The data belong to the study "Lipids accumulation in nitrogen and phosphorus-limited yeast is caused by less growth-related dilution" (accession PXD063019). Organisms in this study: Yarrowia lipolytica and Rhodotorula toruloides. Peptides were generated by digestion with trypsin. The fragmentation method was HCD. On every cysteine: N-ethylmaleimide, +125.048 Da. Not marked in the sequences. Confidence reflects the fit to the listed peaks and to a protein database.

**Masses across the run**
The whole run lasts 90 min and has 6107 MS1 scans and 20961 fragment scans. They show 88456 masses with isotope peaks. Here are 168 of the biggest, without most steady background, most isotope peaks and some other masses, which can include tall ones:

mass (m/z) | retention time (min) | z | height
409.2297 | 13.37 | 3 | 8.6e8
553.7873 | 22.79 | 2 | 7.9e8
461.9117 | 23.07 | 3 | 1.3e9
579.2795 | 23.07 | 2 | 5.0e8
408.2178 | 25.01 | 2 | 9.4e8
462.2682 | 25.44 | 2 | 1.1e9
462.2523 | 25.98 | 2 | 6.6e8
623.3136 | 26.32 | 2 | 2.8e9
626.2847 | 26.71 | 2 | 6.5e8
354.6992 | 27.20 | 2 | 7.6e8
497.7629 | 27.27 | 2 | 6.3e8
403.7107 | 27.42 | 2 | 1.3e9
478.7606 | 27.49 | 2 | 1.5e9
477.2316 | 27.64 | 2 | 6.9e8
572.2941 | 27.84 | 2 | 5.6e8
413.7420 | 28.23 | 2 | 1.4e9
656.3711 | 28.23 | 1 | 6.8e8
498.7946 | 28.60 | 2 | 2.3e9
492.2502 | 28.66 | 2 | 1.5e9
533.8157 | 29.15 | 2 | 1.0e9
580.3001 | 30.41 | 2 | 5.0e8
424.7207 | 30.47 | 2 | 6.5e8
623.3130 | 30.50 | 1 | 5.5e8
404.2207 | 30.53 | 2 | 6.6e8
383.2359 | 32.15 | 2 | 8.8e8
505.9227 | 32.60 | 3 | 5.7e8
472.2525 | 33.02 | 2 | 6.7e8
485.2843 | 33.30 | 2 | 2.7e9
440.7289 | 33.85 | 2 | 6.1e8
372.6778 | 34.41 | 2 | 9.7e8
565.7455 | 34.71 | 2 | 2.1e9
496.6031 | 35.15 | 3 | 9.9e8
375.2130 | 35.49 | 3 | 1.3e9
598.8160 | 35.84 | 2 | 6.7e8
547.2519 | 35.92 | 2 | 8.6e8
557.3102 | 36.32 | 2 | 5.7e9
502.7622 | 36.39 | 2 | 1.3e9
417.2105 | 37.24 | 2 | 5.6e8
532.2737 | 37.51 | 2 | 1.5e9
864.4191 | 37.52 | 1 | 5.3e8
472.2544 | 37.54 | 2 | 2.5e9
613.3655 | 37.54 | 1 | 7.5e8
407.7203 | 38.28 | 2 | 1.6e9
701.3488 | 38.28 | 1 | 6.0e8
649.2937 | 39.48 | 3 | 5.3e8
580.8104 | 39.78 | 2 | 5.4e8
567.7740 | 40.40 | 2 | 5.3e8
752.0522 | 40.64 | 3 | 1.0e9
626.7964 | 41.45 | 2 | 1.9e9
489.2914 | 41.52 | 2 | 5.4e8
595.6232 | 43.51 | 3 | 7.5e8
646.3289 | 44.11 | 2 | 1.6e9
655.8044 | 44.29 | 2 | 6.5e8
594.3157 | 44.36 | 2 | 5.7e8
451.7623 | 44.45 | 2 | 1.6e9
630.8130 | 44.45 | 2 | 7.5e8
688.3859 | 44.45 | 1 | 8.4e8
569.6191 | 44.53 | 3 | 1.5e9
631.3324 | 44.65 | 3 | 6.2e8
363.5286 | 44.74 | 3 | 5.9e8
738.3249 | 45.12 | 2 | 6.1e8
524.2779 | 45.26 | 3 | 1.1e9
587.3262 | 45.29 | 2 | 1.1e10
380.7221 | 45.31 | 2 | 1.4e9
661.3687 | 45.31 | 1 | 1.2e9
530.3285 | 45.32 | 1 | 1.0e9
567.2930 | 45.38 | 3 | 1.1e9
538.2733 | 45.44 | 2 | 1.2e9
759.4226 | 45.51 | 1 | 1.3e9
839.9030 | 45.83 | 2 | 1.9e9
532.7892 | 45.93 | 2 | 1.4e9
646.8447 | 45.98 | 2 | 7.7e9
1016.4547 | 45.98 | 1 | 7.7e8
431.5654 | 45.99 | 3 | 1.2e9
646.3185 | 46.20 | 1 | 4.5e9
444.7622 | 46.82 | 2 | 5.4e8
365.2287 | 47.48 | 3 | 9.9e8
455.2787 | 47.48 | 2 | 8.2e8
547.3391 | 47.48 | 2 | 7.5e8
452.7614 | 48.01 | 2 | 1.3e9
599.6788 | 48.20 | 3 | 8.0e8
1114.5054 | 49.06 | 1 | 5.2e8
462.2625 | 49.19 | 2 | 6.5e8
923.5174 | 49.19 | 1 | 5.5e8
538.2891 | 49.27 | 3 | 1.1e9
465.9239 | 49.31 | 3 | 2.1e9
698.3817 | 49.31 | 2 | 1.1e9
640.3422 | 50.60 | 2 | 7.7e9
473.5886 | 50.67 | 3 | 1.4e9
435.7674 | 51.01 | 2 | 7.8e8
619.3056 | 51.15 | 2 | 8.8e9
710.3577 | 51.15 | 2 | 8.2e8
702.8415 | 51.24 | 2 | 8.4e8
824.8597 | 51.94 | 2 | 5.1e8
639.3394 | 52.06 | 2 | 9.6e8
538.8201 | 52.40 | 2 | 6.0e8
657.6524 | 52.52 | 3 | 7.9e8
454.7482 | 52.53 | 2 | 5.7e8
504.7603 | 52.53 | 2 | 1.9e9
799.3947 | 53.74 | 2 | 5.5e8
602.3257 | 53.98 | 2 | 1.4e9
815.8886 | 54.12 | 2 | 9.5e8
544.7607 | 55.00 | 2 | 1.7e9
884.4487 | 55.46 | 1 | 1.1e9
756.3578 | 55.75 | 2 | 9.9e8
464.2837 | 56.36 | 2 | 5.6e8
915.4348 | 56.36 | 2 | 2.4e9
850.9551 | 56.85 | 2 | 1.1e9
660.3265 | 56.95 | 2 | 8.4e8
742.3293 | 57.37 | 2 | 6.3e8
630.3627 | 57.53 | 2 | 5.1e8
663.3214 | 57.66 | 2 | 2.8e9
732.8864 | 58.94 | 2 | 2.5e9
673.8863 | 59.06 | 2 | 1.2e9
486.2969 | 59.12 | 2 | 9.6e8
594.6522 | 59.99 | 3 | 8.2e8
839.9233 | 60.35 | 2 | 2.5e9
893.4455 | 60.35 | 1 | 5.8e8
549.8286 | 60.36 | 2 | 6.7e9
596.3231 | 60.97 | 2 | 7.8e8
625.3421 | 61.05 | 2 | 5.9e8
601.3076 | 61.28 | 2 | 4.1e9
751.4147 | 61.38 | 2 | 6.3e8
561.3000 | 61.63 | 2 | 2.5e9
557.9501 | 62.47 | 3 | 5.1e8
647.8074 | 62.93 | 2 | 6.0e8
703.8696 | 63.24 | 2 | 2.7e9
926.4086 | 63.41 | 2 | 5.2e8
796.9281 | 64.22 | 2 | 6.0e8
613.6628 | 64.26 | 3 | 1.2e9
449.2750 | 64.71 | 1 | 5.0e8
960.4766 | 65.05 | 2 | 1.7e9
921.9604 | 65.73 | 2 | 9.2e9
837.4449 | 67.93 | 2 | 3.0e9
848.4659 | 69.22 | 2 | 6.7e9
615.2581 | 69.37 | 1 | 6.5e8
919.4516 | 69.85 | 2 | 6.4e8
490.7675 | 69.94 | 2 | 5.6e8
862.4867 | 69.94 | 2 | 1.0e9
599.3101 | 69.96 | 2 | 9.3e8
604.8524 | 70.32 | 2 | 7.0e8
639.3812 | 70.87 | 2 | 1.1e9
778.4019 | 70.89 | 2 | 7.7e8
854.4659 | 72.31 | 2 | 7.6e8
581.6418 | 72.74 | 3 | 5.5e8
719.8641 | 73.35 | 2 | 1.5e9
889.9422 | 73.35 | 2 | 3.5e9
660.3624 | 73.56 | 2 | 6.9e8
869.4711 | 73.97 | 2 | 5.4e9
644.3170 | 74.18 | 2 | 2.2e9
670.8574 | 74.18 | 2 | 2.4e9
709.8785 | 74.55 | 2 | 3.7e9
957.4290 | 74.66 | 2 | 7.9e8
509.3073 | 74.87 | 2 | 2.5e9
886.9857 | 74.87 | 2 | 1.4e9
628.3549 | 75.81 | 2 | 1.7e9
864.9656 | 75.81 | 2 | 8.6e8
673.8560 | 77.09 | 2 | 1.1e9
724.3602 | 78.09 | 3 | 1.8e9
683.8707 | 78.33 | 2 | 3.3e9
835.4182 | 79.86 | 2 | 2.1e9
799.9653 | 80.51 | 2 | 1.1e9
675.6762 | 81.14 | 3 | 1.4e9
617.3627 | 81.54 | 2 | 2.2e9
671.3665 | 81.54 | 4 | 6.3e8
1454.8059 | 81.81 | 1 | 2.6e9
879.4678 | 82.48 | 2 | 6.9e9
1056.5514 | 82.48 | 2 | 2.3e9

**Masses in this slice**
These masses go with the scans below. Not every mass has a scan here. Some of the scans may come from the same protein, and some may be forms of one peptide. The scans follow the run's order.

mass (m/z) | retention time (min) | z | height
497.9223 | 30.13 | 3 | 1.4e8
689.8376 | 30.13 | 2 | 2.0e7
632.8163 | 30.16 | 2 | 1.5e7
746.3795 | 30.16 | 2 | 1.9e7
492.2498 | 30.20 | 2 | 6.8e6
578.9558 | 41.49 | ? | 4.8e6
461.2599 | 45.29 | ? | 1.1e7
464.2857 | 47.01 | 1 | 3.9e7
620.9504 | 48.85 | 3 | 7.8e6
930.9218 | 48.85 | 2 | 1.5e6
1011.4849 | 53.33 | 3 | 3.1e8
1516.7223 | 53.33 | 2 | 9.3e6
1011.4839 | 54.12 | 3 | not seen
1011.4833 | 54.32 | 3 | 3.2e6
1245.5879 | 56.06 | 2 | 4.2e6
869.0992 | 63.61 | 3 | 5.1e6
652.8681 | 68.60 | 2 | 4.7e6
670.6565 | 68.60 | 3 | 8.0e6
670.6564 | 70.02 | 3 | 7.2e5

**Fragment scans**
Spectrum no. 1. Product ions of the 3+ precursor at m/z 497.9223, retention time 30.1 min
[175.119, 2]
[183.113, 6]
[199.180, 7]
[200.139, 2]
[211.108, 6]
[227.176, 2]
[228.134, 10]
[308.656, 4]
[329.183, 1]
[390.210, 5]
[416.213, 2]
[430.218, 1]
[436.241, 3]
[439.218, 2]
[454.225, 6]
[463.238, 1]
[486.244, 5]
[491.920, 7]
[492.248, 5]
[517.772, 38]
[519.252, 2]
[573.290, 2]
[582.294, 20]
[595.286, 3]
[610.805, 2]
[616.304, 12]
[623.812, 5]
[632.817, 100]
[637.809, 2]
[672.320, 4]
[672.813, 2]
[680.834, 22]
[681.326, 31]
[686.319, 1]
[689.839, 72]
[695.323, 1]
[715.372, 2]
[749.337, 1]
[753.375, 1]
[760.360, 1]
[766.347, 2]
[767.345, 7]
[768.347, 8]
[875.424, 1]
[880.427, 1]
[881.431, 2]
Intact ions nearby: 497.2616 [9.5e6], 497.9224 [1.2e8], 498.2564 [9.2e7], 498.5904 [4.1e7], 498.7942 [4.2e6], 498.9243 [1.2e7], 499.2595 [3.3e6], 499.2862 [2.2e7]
Marked peaks:
- y1 +R, 175.12
- y3 +SQ, 390.21
- y4 +E, 519.25
- y5 +P, 616.30
- y5++, 308.66
- y6 +V, 715.37
- y7++ +R, 436.24
- y8++ +Y, 517.77
- y9++ +E, 582.29
- y10++ +T, 632.82
- y11++ +N, 689.84
- b2 +LN, 228.13
- b3 +T, 329.18
- y9-H2O++, 573.29
- y10-H2O++, 623.81
- y11-H2O++, 680.83
- y11-NH3++, 681.33
- b2-NH3, 211.11
- b6-NH3, 760.36
- b7-NH3++, 430.22
- a2, 200.14
- precursor-H2O+++, 491.92
- precursor-NH3+++, 492.25
Peptide: LNTEYRVPESQR [secure, 99%]

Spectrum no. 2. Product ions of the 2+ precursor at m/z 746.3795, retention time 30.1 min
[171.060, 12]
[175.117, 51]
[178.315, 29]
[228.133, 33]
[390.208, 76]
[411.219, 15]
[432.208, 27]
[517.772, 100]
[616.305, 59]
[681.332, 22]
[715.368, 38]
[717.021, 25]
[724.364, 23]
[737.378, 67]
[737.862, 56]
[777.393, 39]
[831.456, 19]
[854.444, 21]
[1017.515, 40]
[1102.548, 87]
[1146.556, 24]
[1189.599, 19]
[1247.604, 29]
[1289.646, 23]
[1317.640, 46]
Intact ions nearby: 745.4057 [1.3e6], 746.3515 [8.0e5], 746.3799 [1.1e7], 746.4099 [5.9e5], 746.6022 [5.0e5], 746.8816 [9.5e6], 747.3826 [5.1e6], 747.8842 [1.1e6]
Same neutral mass as scan 1, at another charge and at about the same time. The peaks in common include that scan's b2, y1, y3, y5, y6 and y8++.
Marked peaks:
- y1 +R, 175.12
- y3 +SQ, 390.21
- y5 +PE, 616.31
- y6 +V, 715.37
- y8++ +YR, 517.77
- b2 +LN, 228.13
- b6, 777.39
- b9 +VPE, 1102.55
- b10 +S, 1189.60
- b11 +Q, 1317.64
- y7-NH3, 854.44
- y8-NH3, 1017.52
- y9-NH3, 1146.56
- y10-NH3, 1247.60
- y11-NH3++, 681.33
- a11, 1289.65
- precursor-H2O++, 737.38
- precursor-NH3++, 737.86
Peptide: LNTEYRVPESQR [secure, 99%]

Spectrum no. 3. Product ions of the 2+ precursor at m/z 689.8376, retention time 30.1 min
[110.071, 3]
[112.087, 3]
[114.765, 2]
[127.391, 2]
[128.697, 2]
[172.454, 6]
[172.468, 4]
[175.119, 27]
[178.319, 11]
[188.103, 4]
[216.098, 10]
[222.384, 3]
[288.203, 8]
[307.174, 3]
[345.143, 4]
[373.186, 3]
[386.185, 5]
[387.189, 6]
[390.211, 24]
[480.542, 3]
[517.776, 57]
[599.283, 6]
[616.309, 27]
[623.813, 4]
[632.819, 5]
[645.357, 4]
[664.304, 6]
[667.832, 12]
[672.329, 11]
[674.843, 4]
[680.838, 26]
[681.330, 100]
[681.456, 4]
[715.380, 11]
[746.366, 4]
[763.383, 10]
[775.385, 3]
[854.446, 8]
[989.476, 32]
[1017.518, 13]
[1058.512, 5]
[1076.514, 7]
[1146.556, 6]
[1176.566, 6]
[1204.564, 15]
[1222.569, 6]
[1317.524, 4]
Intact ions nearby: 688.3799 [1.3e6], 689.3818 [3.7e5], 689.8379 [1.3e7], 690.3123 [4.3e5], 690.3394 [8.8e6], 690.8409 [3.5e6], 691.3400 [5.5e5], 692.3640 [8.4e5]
Relative to scan 2, the neutral mass is about 113.08 Da lighter. The two peak together, so the shorter may have broken off the longer in the ion source. The peaks in common include scan 2's y1, y3, y5, y6 and y8++. Moved by the same mass: that scan's b6 to 664.30 (b5 here), b9 to 989.48 (b8 here), b10 to 1076.51 (b9 here), b11 to 1204.56 (b10 here).
Marked peaks:
- y1 +R, 175.12
- y3 +SQ, 390.21
- y5 +PE, 616.31
- y6 +V, 715.38
- y8++ +YR, 517.78
- y10++ +TE, 632.82
- b2 +NT, 216.10
- b3 +E, 345.14
- b5 +YR, 664.30
- b6 +V, 763.38
- b8 +PE, 989.48
- b9 +S, 1076.51
- b10 +Q, 1204.56
- y3-NH3, 373.19
- y5-NH3, 599.28
- y7-NH3, 854.45
- y8-NH3, 1017.52
- y9-NH3, 1146.56
- y10-H2O++, 623.81
- b9-H2O, 1058.51
- a2, 188.10
- a10, 1176.57
- precursor-H2O++, 680.84
- precursor-NH3++, 681.33
- immonium R-NH3, 112.09
Peptide: NTEYRVPESQR [secure, 99%]

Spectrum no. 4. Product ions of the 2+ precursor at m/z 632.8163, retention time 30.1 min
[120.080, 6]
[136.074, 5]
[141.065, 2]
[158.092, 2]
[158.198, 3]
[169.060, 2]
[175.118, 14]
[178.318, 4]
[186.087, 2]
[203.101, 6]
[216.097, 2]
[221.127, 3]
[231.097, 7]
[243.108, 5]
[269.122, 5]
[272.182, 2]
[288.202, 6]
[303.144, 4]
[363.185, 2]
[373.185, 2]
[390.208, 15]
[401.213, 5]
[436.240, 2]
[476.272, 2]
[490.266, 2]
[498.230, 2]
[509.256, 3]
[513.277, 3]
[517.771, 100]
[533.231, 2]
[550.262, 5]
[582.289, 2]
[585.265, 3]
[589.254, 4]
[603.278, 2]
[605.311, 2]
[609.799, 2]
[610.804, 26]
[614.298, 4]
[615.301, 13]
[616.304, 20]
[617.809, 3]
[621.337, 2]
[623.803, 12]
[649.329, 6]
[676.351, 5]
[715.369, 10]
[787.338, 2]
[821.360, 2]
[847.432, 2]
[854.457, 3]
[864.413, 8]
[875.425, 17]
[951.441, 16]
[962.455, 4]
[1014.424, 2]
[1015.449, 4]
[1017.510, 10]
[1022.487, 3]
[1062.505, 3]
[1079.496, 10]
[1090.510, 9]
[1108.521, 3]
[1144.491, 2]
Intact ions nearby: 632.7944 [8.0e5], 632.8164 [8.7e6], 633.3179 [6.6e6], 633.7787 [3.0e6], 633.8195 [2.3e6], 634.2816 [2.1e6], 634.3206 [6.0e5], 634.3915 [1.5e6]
Against scan 3, this peptide measures about 114.04 Da lighter. The two peak together, so the shorter may have broken off the longer in the ion source. The peaks in common include scan 3's y1, y3, y5, y6 and y8++. Shifted by that mass: scan 3's b3 to 231.10 (b2 here), b5 to 550.26 (b4 here), b6 to 649.33 (b5 here), b8 to 875.43 (b7 here), b9 to 962.46 (b8 here).
Marked peaks:
- y1 +R, 175.12
- y3 +SQ, 390.21
- y5 +PE, 616.30
- y6 +V, 715.37
- y7++ +R, 436.24
- y8++ +Y, 517.77
- y9++ +E, 582.29
- b2 +TE, 231.10
- b4 +YR, 550.26
- b5 +V, 649.33
- b7 +PE, 875.43
- b8 +S, 962.46
- b9 +Q, 1090.51
- y1-NH3, 158.09
- y3-NH3, 373.19
- y7-NH3, 854.46
- y8-NH3, 1017.51
- y8-NH3++, 509.26
- b4-NH3, 533.23
- a2, 203.10
- a5, 621.34
- a7, 847.43
- precursor-H2O++, 623.80
- internal SQ, 216.10
- immonium Y, 136.07
Peptide: TEYRVPESQR [secure, 99%]

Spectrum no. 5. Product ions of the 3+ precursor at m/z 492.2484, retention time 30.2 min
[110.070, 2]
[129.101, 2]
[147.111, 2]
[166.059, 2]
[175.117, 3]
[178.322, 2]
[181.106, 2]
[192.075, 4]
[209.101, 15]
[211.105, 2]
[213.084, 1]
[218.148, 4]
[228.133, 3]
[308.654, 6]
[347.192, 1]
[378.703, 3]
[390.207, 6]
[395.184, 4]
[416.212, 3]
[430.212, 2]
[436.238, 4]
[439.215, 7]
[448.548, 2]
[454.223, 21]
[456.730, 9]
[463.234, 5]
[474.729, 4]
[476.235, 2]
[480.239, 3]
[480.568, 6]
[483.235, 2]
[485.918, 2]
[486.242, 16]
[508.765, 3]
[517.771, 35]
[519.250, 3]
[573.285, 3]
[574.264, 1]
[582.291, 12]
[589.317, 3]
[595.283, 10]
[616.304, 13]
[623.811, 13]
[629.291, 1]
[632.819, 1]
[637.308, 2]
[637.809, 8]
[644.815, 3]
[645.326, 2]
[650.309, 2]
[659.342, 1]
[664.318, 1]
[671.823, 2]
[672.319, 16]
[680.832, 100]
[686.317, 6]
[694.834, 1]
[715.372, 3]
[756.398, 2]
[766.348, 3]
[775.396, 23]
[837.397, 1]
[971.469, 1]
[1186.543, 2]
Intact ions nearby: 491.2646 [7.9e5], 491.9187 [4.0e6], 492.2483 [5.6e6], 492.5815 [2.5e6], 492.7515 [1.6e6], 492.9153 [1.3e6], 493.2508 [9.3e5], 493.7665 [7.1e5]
Compared with scan 2, this peptide measures about 17.02 Da lighter. Shared peaks include scan 2's y1, y3, y5, y6 and y8++. Shifted by that mass: that scan's b2 to 211.11.
Marked peaks:
- y1 +R, 175.12
- y3 +SQ, 390.21
- y4 +E, 519.25
- y5 +P, 616.30
- y5++, 308.65
- y6 +V, 715.37
- y7++ +R, 436.24
- y8++ +Y, 517.77
- y9++ +E, 582.29
- y10++ +T, 632.82
- b2 +LN[Ammonia-loss], 211.11
- b7++, 430.21
- y8-H2O++, 508.77
- y9-H2O++, 573.29
- y10-H2O++, 623.81
- y11-H2O++, 672.32
- precursor-H2O+++, 486.24
Peptide: LN[Ammonia-loss]TEYRVPESQR [favoured, 70%]

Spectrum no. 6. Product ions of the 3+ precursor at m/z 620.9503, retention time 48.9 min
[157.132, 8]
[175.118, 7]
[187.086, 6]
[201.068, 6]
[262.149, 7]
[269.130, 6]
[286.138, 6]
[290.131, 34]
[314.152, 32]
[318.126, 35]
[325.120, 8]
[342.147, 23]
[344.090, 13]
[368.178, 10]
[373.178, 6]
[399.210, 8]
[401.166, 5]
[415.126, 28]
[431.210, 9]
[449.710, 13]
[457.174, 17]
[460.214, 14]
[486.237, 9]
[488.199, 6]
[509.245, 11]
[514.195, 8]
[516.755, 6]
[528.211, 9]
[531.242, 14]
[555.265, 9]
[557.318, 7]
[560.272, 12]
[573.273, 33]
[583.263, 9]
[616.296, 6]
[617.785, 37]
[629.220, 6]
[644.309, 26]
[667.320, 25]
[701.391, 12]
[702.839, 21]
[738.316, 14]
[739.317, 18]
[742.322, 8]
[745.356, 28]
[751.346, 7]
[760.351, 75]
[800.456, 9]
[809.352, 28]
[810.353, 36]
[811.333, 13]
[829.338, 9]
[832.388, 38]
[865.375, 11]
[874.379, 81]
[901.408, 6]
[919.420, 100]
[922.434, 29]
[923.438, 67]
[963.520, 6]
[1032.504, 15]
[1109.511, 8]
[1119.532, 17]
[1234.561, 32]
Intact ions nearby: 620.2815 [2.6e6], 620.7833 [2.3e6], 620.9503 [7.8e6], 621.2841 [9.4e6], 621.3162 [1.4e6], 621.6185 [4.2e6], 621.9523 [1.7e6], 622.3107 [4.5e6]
Marked peaks:
- y1 +R, 175.12
- y2 +S, 262.15
- y3 +H, 399.21
- y4 +S, 486.24
- y5 +S, 573.27
- y6 +A, 644.31
- y7 +T, 745.36
- y7++, 373.18
- y8 +S, 832.39
- y9 +S, 919.42
- y9++, 460.21
- y10 +I, 1032.50
- y10++, 516.76
- y11 +S, 1119.53
- y11++, 560.27
- y12 +D, 1234.56
- y12++, 617.79
- y13++ +V, 667.32
- y14++ +A, 702.84
- y15++ +D, 760.35
- y16++ +C, 874.38
- b2 +IC, 342.15
- b3 +D, 457.17
- b4 +A, 528.21
- b7 +VDS, 829.34
- y5-H2O, 555.27
- y9-H2O, 901.41
- y15-H2O++, 751.35
- y16-H2O++, 865.38
- b7-H2O, 811.33
- a2, 314.15
- internal DAV, 286.14
- internal CD, 344.09
- internal DAVD, 401.17
- internal CDA, 415.13
- internal CDAV, 514.20
Peptide: ICDAVDSISSTASSHSR [secure, 99%]
Further peaks fit a co-eluting peptide: MWLANDGNYR (2+), giving b2 318.13, b3 431.21, y4 509.25, y6 738.32, y7 809.35, y8 922.43

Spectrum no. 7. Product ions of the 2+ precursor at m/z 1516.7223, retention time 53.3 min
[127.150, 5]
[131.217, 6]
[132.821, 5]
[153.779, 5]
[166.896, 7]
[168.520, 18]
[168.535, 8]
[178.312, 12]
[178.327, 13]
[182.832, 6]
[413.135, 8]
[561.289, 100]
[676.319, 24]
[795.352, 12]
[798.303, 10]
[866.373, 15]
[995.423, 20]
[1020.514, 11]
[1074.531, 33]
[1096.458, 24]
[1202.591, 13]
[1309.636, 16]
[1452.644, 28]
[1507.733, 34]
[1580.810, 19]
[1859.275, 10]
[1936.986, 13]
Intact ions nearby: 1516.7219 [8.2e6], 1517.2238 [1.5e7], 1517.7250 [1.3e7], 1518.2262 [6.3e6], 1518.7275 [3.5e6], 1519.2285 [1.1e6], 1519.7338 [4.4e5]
Marked peaks:
- y5, 561.29
- y6 +D, 676.32
- y10, 1074.53
- y12 +GA, 1202.59
- y16, 1580.81
- y20, 1936.99
- y27++, 1309.64
- b8, 795.35
- b9 +A, 866.37
- b10 +E, 995.42
- b11 +T, 1096.46
- b15, 1452.64
- precursor-H2O++, 1507.73
Peptide: GNQDATAHAETPATSPPLAGAPTSIDPETSK [probable, 90%]

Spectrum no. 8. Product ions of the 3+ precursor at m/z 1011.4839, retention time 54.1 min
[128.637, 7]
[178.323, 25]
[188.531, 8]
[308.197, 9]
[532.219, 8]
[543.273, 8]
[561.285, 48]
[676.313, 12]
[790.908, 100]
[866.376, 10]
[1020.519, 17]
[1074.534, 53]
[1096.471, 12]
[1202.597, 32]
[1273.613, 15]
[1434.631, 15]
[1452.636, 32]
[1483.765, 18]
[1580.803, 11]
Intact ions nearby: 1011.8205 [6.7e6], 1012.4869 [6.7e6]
The same neutral mass as scan 7, at another charge. The peaks in common include scan 7's b9, b11, b15, y5, y6, y10, y12 and y16.
Marked peaks:
- y5, 561.29
- y6 +D, 676.31
- y10, 1074.53
- y12 +GA, 1202.60
- y13 +A, 1273.61
- y15 +PL, 1483.77
- y16 +P, 1580.80
- y16++, 790.91
- b9, 866.38
- b11 +ET, 1096.47
- b15, 1452.64
- y5-H2O, 543.27
- b15-H2O, 1434.63
- internal PPL, 308.20
Peptide: GNQDATAHAETPATSPPLAGAPTSIDPETSK [probable, 90%]

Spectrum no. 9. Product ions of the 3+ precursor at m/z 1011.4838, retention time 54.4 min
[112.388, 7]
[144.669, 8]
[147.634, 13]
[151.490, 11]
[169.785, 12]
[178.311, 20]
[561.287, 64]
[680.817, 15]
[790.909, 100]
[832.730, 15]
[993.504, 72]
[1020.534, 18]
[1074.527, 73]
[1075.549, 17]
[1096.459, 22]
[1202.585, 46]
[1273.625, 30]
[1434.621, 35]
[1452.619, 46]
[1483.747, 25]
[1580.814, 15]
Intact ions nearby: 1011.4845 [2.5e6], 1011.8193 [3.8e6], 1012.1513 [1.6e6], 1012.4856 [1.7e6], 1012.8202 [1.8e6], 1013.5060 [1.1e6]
Same precursor as scan 8 and at about the same time. Shared peaks include scan 8's b15, y5, y10, y12, y13, y15, y16 and y16++.
Marked peaks:
- y5, 561.29
- y10, 1074.53
- y12 +GA, 1202.59
- y13 +A, 1273.63
- y15 +PL, 1483.75
- y16 +P, 1580.81
- y16++, 790.91
- b11, 1096.46
- b15, 1452.62
- b15-H2O, 1434.62
Peptide: GNQDATAHAETPATSPPLAGAPTSIDPETSK [uncertain, 60%]

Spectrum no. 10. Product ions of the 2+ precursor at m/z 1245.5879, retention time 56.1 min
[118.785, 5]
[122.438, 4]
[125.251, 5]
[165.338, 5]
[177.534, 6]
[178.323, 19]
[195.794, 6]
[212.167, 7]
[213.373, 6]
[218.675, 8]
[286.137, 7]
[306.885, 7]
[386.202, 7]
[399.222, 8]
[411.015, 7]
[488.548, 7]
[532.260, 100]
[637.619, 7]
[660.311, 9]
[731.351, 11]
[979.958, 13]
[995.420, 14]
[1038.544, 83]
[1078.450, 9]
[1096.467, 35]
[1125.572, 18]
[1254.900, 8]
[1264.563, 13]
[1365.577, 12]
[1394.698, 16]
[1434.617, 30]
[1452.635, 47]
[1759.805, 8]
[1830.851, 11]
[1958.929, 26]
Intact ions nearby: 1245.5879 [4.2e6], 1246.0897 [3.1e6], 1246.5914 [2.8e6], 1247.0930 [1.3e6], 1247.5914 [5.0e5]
Relative to scan 8, the neutral mass is about 542.27 Da lighter. The peaks in common include scan 8's b11 and b15. Moved by the same mass: scan 8's y10 to 532.26 (y5 here), y13 to 731.35 (y8 here), y16 to 1038.54 (y11 here).
Marked peaks:
- y5, 532.26
- y7 +GA, 660.31
- y8 +A, 731.35
- y11 +PPL, 1038.54
- y12 +S, 1125.57
- y15 +PAT, 1394.70
- b10, 995.42
- b11 +T, 1096.47
- b13 +PA, 1264.56
- b14 +T, 1365.58
- b15 +S, 1452.64
- b18 +PPL, 1759.81
- b19 +A, 1830.85
- b21 +GA, 1958.93
- b21++, 979.96
- b11-H2O, 1078.45
- b15-H2O, 1434.62
- internal TSP, 286.14
- internal PTSI, 399.22
Peptide: GNQDATAHAETPATSPPLAGAPTSID [probable, 90%]

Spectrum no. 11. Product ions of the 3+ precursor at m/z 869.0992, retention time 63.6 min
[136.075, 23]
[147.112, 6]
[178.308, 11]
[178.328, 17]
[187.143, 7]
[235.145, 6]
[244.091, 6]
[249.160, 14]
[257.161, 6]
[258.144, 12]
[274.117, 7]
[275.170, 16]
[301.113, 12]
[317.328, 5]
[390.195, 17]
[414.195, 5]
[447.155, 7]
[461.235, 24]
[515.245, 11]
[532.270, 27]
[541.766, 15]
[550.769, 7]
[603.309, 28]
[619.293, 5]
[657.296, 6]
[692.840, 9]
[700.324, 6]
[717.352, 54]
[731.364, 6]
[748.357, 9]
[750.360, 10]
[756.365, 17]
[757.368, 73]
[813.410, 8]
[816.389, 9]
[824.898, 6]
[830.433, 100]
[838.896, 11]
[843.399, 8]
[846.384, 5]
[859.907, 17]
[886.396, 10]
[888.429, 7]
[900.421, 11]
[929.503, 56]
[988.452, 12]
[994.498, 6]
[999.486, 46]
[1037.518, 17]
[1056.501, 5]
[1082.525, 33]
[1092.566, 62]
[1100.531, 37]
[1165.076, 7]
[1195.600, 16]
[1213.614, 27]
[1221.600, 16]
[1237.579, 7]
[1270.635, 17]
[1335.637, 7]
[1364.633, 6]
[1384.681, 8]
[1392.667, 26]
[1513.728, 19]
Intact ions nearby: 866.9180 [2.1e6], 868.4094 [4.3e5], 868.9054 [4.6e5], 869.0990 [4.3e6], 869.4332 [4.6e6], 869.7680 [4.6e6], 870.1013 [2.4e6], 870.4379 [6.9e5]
Marked peaks:
- y1 +K, 147.11
- y2 +Q, 275.17
- y3 +D, 390.20
- y4 +A, 461.24
- y5 +A, 532.27
- y6 +A, 603.31
- y7 +N, 717.35
- y8 +L, 830.43
- y9 +V, 929.50
- y10 +Y, 1092.57
- y11 +E, 1221.60
- y12 +N, 1335.64
- y13 +G, 1392.67
- y23++, 1165.08
- b6, 657.30
- b7 +V, 756.37
- b8 +S, 843.40
- b9 +G, 900.42
- b10 +V, 999.49
- b11 +T, 1100.53
- b11++, 550.77
- b12 +I, 1213.61
- b13 +G, 1270.64
- b14 +N, 1384.68
- b14++, 692.84
- b15 +E, 1513.73
- b15++, 757.37
- b16++ +Y, 838.90
- b17++ +V, 888.43
- b20++ +LNA, 1037.52
- y2-H2O, 257.16
- y2-NH3, 258.14
- y5-NH3, 515.25
- y7-NH3, 700.32
- y8-NH3, 813.41
- y24-H2O++, 1237.58
- b11-H2O, 1082.53
- b11-H2O++, 541.77
- b12-H2O, 1195.60
- b15-H2O++, 748.36
- a2, 249.16
- internal NE, 244.09
- internal GNE, 301.11
- internal IGNE, 414.20
- immonium Y, 136.08
Peptide: IYGADHVSGVTIGNEYVLNAAADQK [secure, 99%]

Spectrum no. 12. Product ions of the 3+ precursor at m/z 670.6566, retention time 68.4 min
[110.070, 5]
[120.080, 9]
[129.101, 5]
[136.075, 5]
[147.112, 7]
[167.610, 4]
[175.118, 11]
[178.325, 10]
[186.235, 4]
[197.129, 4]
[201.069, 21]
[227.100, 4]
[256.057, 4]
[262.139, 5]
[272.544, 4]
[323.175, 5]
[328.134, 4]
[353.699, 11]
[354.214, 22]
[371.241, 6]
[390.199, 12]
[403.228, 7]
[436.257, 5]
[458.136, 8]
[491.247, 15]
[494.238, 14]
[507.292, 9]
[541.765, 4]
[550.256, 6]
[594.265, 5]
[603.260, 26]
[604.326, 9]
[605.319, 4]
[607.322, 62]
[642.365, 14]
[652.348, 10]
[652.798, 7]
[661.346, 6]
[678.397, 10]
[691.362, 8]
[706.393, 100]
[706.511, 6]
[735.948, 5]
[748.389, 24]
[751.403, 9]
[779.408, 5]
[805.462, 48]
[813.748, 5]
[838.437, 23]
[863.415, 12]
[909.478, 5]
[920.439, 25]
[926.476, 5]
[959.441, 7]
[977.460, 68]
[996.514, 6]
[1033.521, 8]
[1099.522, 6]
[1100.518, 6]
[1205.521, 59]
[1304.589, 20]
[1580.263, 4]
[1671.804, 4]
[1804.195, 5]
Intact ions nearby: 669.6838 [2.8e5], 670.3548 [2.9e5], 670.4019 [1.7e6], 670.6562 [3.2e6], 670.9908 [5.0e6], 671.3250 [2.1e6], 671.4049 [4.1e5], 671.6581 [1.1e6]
Marked peaks:
- y1 +K, 147.11
- y2 +D, 262.14
- y4 +GA, 390.20
- y5 +T, 491.25
- y6 +L, 604.33
- y7 +S, 691.36
- y8 +G, 748.39
- y9 +D, 863.42
- y10 +G, 920.44
- y11 +G, 977.46
- y12 +C, 1205.52
- y12++, 603.26
- y13 +V, 1304.59
- y13++, 652.80
- b5, 494.24
- b6 +L, 607.32
- b7 +V, 706.39
- b7++, 353.70
- b8 +V, 805.46
- b8++, 403.23
- b9 +C, 1033.52
- y1-H2O, 129.10
- y11-H2O, 959.44
- y12-H2O++, 594.27
- a7, 678.40
- internal VC, 328.13
- internal CGGD, 458.14
- immonium H, 110.07
Peptide: HGIDALVVCGGDGSLTGADK [secure, 99%]

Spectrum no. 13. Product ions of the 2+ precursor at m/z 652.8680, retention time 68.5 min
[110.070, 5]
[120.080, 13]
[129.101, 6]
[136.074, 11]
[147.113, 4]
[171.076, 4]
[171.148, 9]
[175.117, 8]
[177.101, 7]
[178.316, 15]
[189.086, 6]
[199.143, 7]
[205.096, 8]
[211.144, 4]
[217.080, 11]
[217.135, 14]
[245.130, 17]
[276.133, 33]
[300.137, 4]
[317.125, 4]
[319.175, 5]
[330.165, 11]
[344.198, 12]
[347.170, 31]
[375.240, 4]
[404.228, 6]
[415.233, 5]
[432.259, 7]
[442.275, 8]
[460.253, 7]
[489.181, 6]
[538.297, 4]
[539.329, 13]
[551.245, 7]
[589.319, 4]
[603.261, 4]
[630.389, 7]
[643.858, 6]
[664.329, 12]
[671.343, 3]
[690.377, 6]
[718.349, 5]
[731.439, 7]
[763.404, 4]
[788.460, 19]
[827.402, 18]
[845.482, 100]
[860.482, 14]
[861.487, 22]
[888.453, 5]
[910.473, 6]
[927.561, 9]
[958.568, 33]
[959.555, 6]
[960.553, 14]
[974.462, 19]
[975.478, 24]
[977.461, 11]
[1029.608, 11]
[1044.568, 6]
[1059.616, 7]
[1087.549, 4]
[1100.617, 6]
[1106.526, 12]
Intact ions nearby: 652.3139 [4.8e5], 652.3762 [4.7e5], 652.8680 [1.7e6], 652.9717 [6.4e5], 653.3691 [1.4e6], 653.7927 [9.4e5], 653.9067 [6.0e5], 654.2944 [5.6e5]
Marked peaks:
- y1 +R, 175.12
- y4 +GTA, 404.23
- y6 +LI, 630.39
- y7 +T, 731.44
- y8 +G, 788.46
- y9 +G, 845.48
- y10 +I, 958.57
- y11 +A, 1029.61
- b2 +GF, 205.10
- b3 +A, 276.13
- b4 +A, 347.17
- b5 +I, 460.25
- a2, 177.10
- a4, 319.18
- a5, 432.26
- precursor-H2O++, 643.86
- immonium F, 120.08
Peptide: GFAAIGGTLIGTAR [secure, 99%]
Further peaks fit a co-eluting peptide: TDIFYLDM[Oxidation]AAK (2+), giving y1 147.11, b2 217.08, b3 330.17, y5 551.25, y6 664.33, y8 974.46, y9 1087.55

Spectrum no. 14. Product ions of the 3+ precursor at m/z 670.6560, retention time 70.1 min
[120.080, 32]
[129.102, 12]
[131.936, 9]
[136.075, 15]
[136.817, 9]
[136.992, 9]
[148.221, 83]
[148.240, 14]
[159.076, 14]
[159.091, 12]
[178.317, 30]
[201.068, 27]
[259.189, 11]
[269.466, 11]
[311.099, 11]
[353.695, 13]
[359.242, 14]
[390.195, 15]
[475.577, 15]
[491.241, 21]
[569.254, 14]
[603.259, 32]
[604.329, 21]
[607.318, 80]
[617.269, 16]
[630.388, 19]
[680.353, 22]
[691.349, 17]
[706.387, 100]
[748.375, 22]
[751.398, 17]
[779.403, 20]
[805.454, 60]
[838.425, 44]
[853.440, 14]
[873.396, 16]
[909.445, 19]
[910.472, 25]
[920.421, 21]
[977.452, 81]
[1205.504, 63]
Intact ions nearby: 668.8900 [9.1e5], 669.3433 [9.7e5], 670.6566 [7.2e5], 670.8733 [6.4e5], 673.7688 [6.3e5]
Same precursor as scan 12, but 2 min later. Shared peaks include scan 12's y5, y6, y7, y8, y10, y11, y12 and y12++.
Marked peaks:
- y4, 390.20
- y5 +T, 491.24
- y6 +L, 604.33
- y7 +S, 691.35
- y8 +G, 748.38
- y10 +GD, 920.42
- y11 +G, 977.45
- y12 +C, 1205.50
- y12++, 603.26
- b6, 607.32
- b7 +V, 706.39
- b7++, 353.70
- b8 +V, 805.45
- y1-H2O, 129.10
- internal TG, 159.08
Peptide: HGIDALVVCGGDGSLTGADK [secure, 99%]

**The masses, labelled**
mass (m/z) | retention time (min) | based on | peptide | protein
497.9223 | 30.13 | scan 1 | LNTEYRVPESQR | ATP-dependent 6-phosphofructokinase (A0A2T0AIH5)
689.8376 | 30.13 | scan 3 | NTEYRVPESQR | ATP-dependent 6-phosphofructokinase (A0A2T0AIH5)
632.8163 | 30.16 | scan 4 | TEYRVPESQR | ATP-dependent 6-phosphofructokinase (A0A2T0AIH5)
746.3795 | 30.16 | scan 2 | LNTEYRVPESQR | ATP-dependent 6-phosphofructokinase (A0A2T0AIH5)
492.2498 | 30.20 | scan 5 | LN[Ammonia-loss]TEYRVPESQR (uncertain) | ATP-dependent 6-phosphofructokinase (A0A2T0AIH5), if the peptide is right
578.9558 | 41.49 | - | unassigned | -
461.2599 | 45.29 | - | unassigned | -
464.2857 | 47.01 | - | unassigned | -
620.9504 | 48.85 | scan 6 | ICDAVDSISSTASSHSR | ATP-dependent 6-phosphofructokinase (A0A2T0AIH5)
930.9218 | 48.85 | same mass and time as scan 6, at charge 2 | ICDAVDSISSTASSHSR | ATP-dependent 6-phosphofructokinase (A0A2T0AIH5)
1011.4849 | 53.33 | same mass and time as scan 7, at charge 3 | GNQDATAHAETPATSPPLAGAPTSIDPETSK | ATP-dependent 6-phosphofructokinase (A0A2T0AIH5)
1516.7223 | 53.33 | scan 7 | GNQDATAHAETPATSPPLAGAPTSIDPETSK | ATP-dependent 6-phosphofructokinase (A0A2T0AIH5)
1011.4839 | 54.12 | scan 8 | GNQDATAHAETPATSPPLAGAPTSIDPETSK | ATP-dependent 6-phosphofructokinase (A0A2T0AIH5)
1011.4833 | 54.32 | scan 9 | GNQDATAHAETPATSPPLAGAPTSIDPETSK (uncertain) | ATP-dependent 6-phosphofructokinase (A0A2T0AIH5), if the peptide is right
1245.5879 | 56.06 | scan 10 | GNQDATAHAETPATSPPLAGAPTSID | ATP-dependent 6-phosphofructokinase (A0A2T0AIH5)
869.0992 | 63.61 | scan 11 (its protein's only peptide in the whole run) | IYGADHVSGVTIGNEYVLNAAADQK | glucan endo-1,3-beta-D-glucosidase (A0A0K3C707) (rests on one peptide)
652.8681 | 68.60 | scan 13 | GFAAIGGTLIGTAR | ATP-dependent 6-phosphofructokinase (A0A2T0AIH5)
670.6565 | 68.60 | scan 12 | HGIDALVVCGGDGSLTGADK | ATP-dependent 6-phosphofructokinase (A0A2T0AIH5)
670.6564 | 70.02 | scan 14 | HGIDALVVCGGDGSLTGADK | ATP-dependent 6-phosphofructokinase (A0A2T0AIH5)

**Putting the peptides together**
- Scans 1, 2, 3, 4, 6, 7, 8, 10, 12, 13 and 14: 8 peptides of ATP-dependent 6-phosphofructokinase (AAT19DRAFT_8867, A0A2T0AIH5). These scans cover residues 99-129, 169-182, 202-221, 279-295 and 486-497 of its 871 residues. Scans 5 and 9 may belong here too.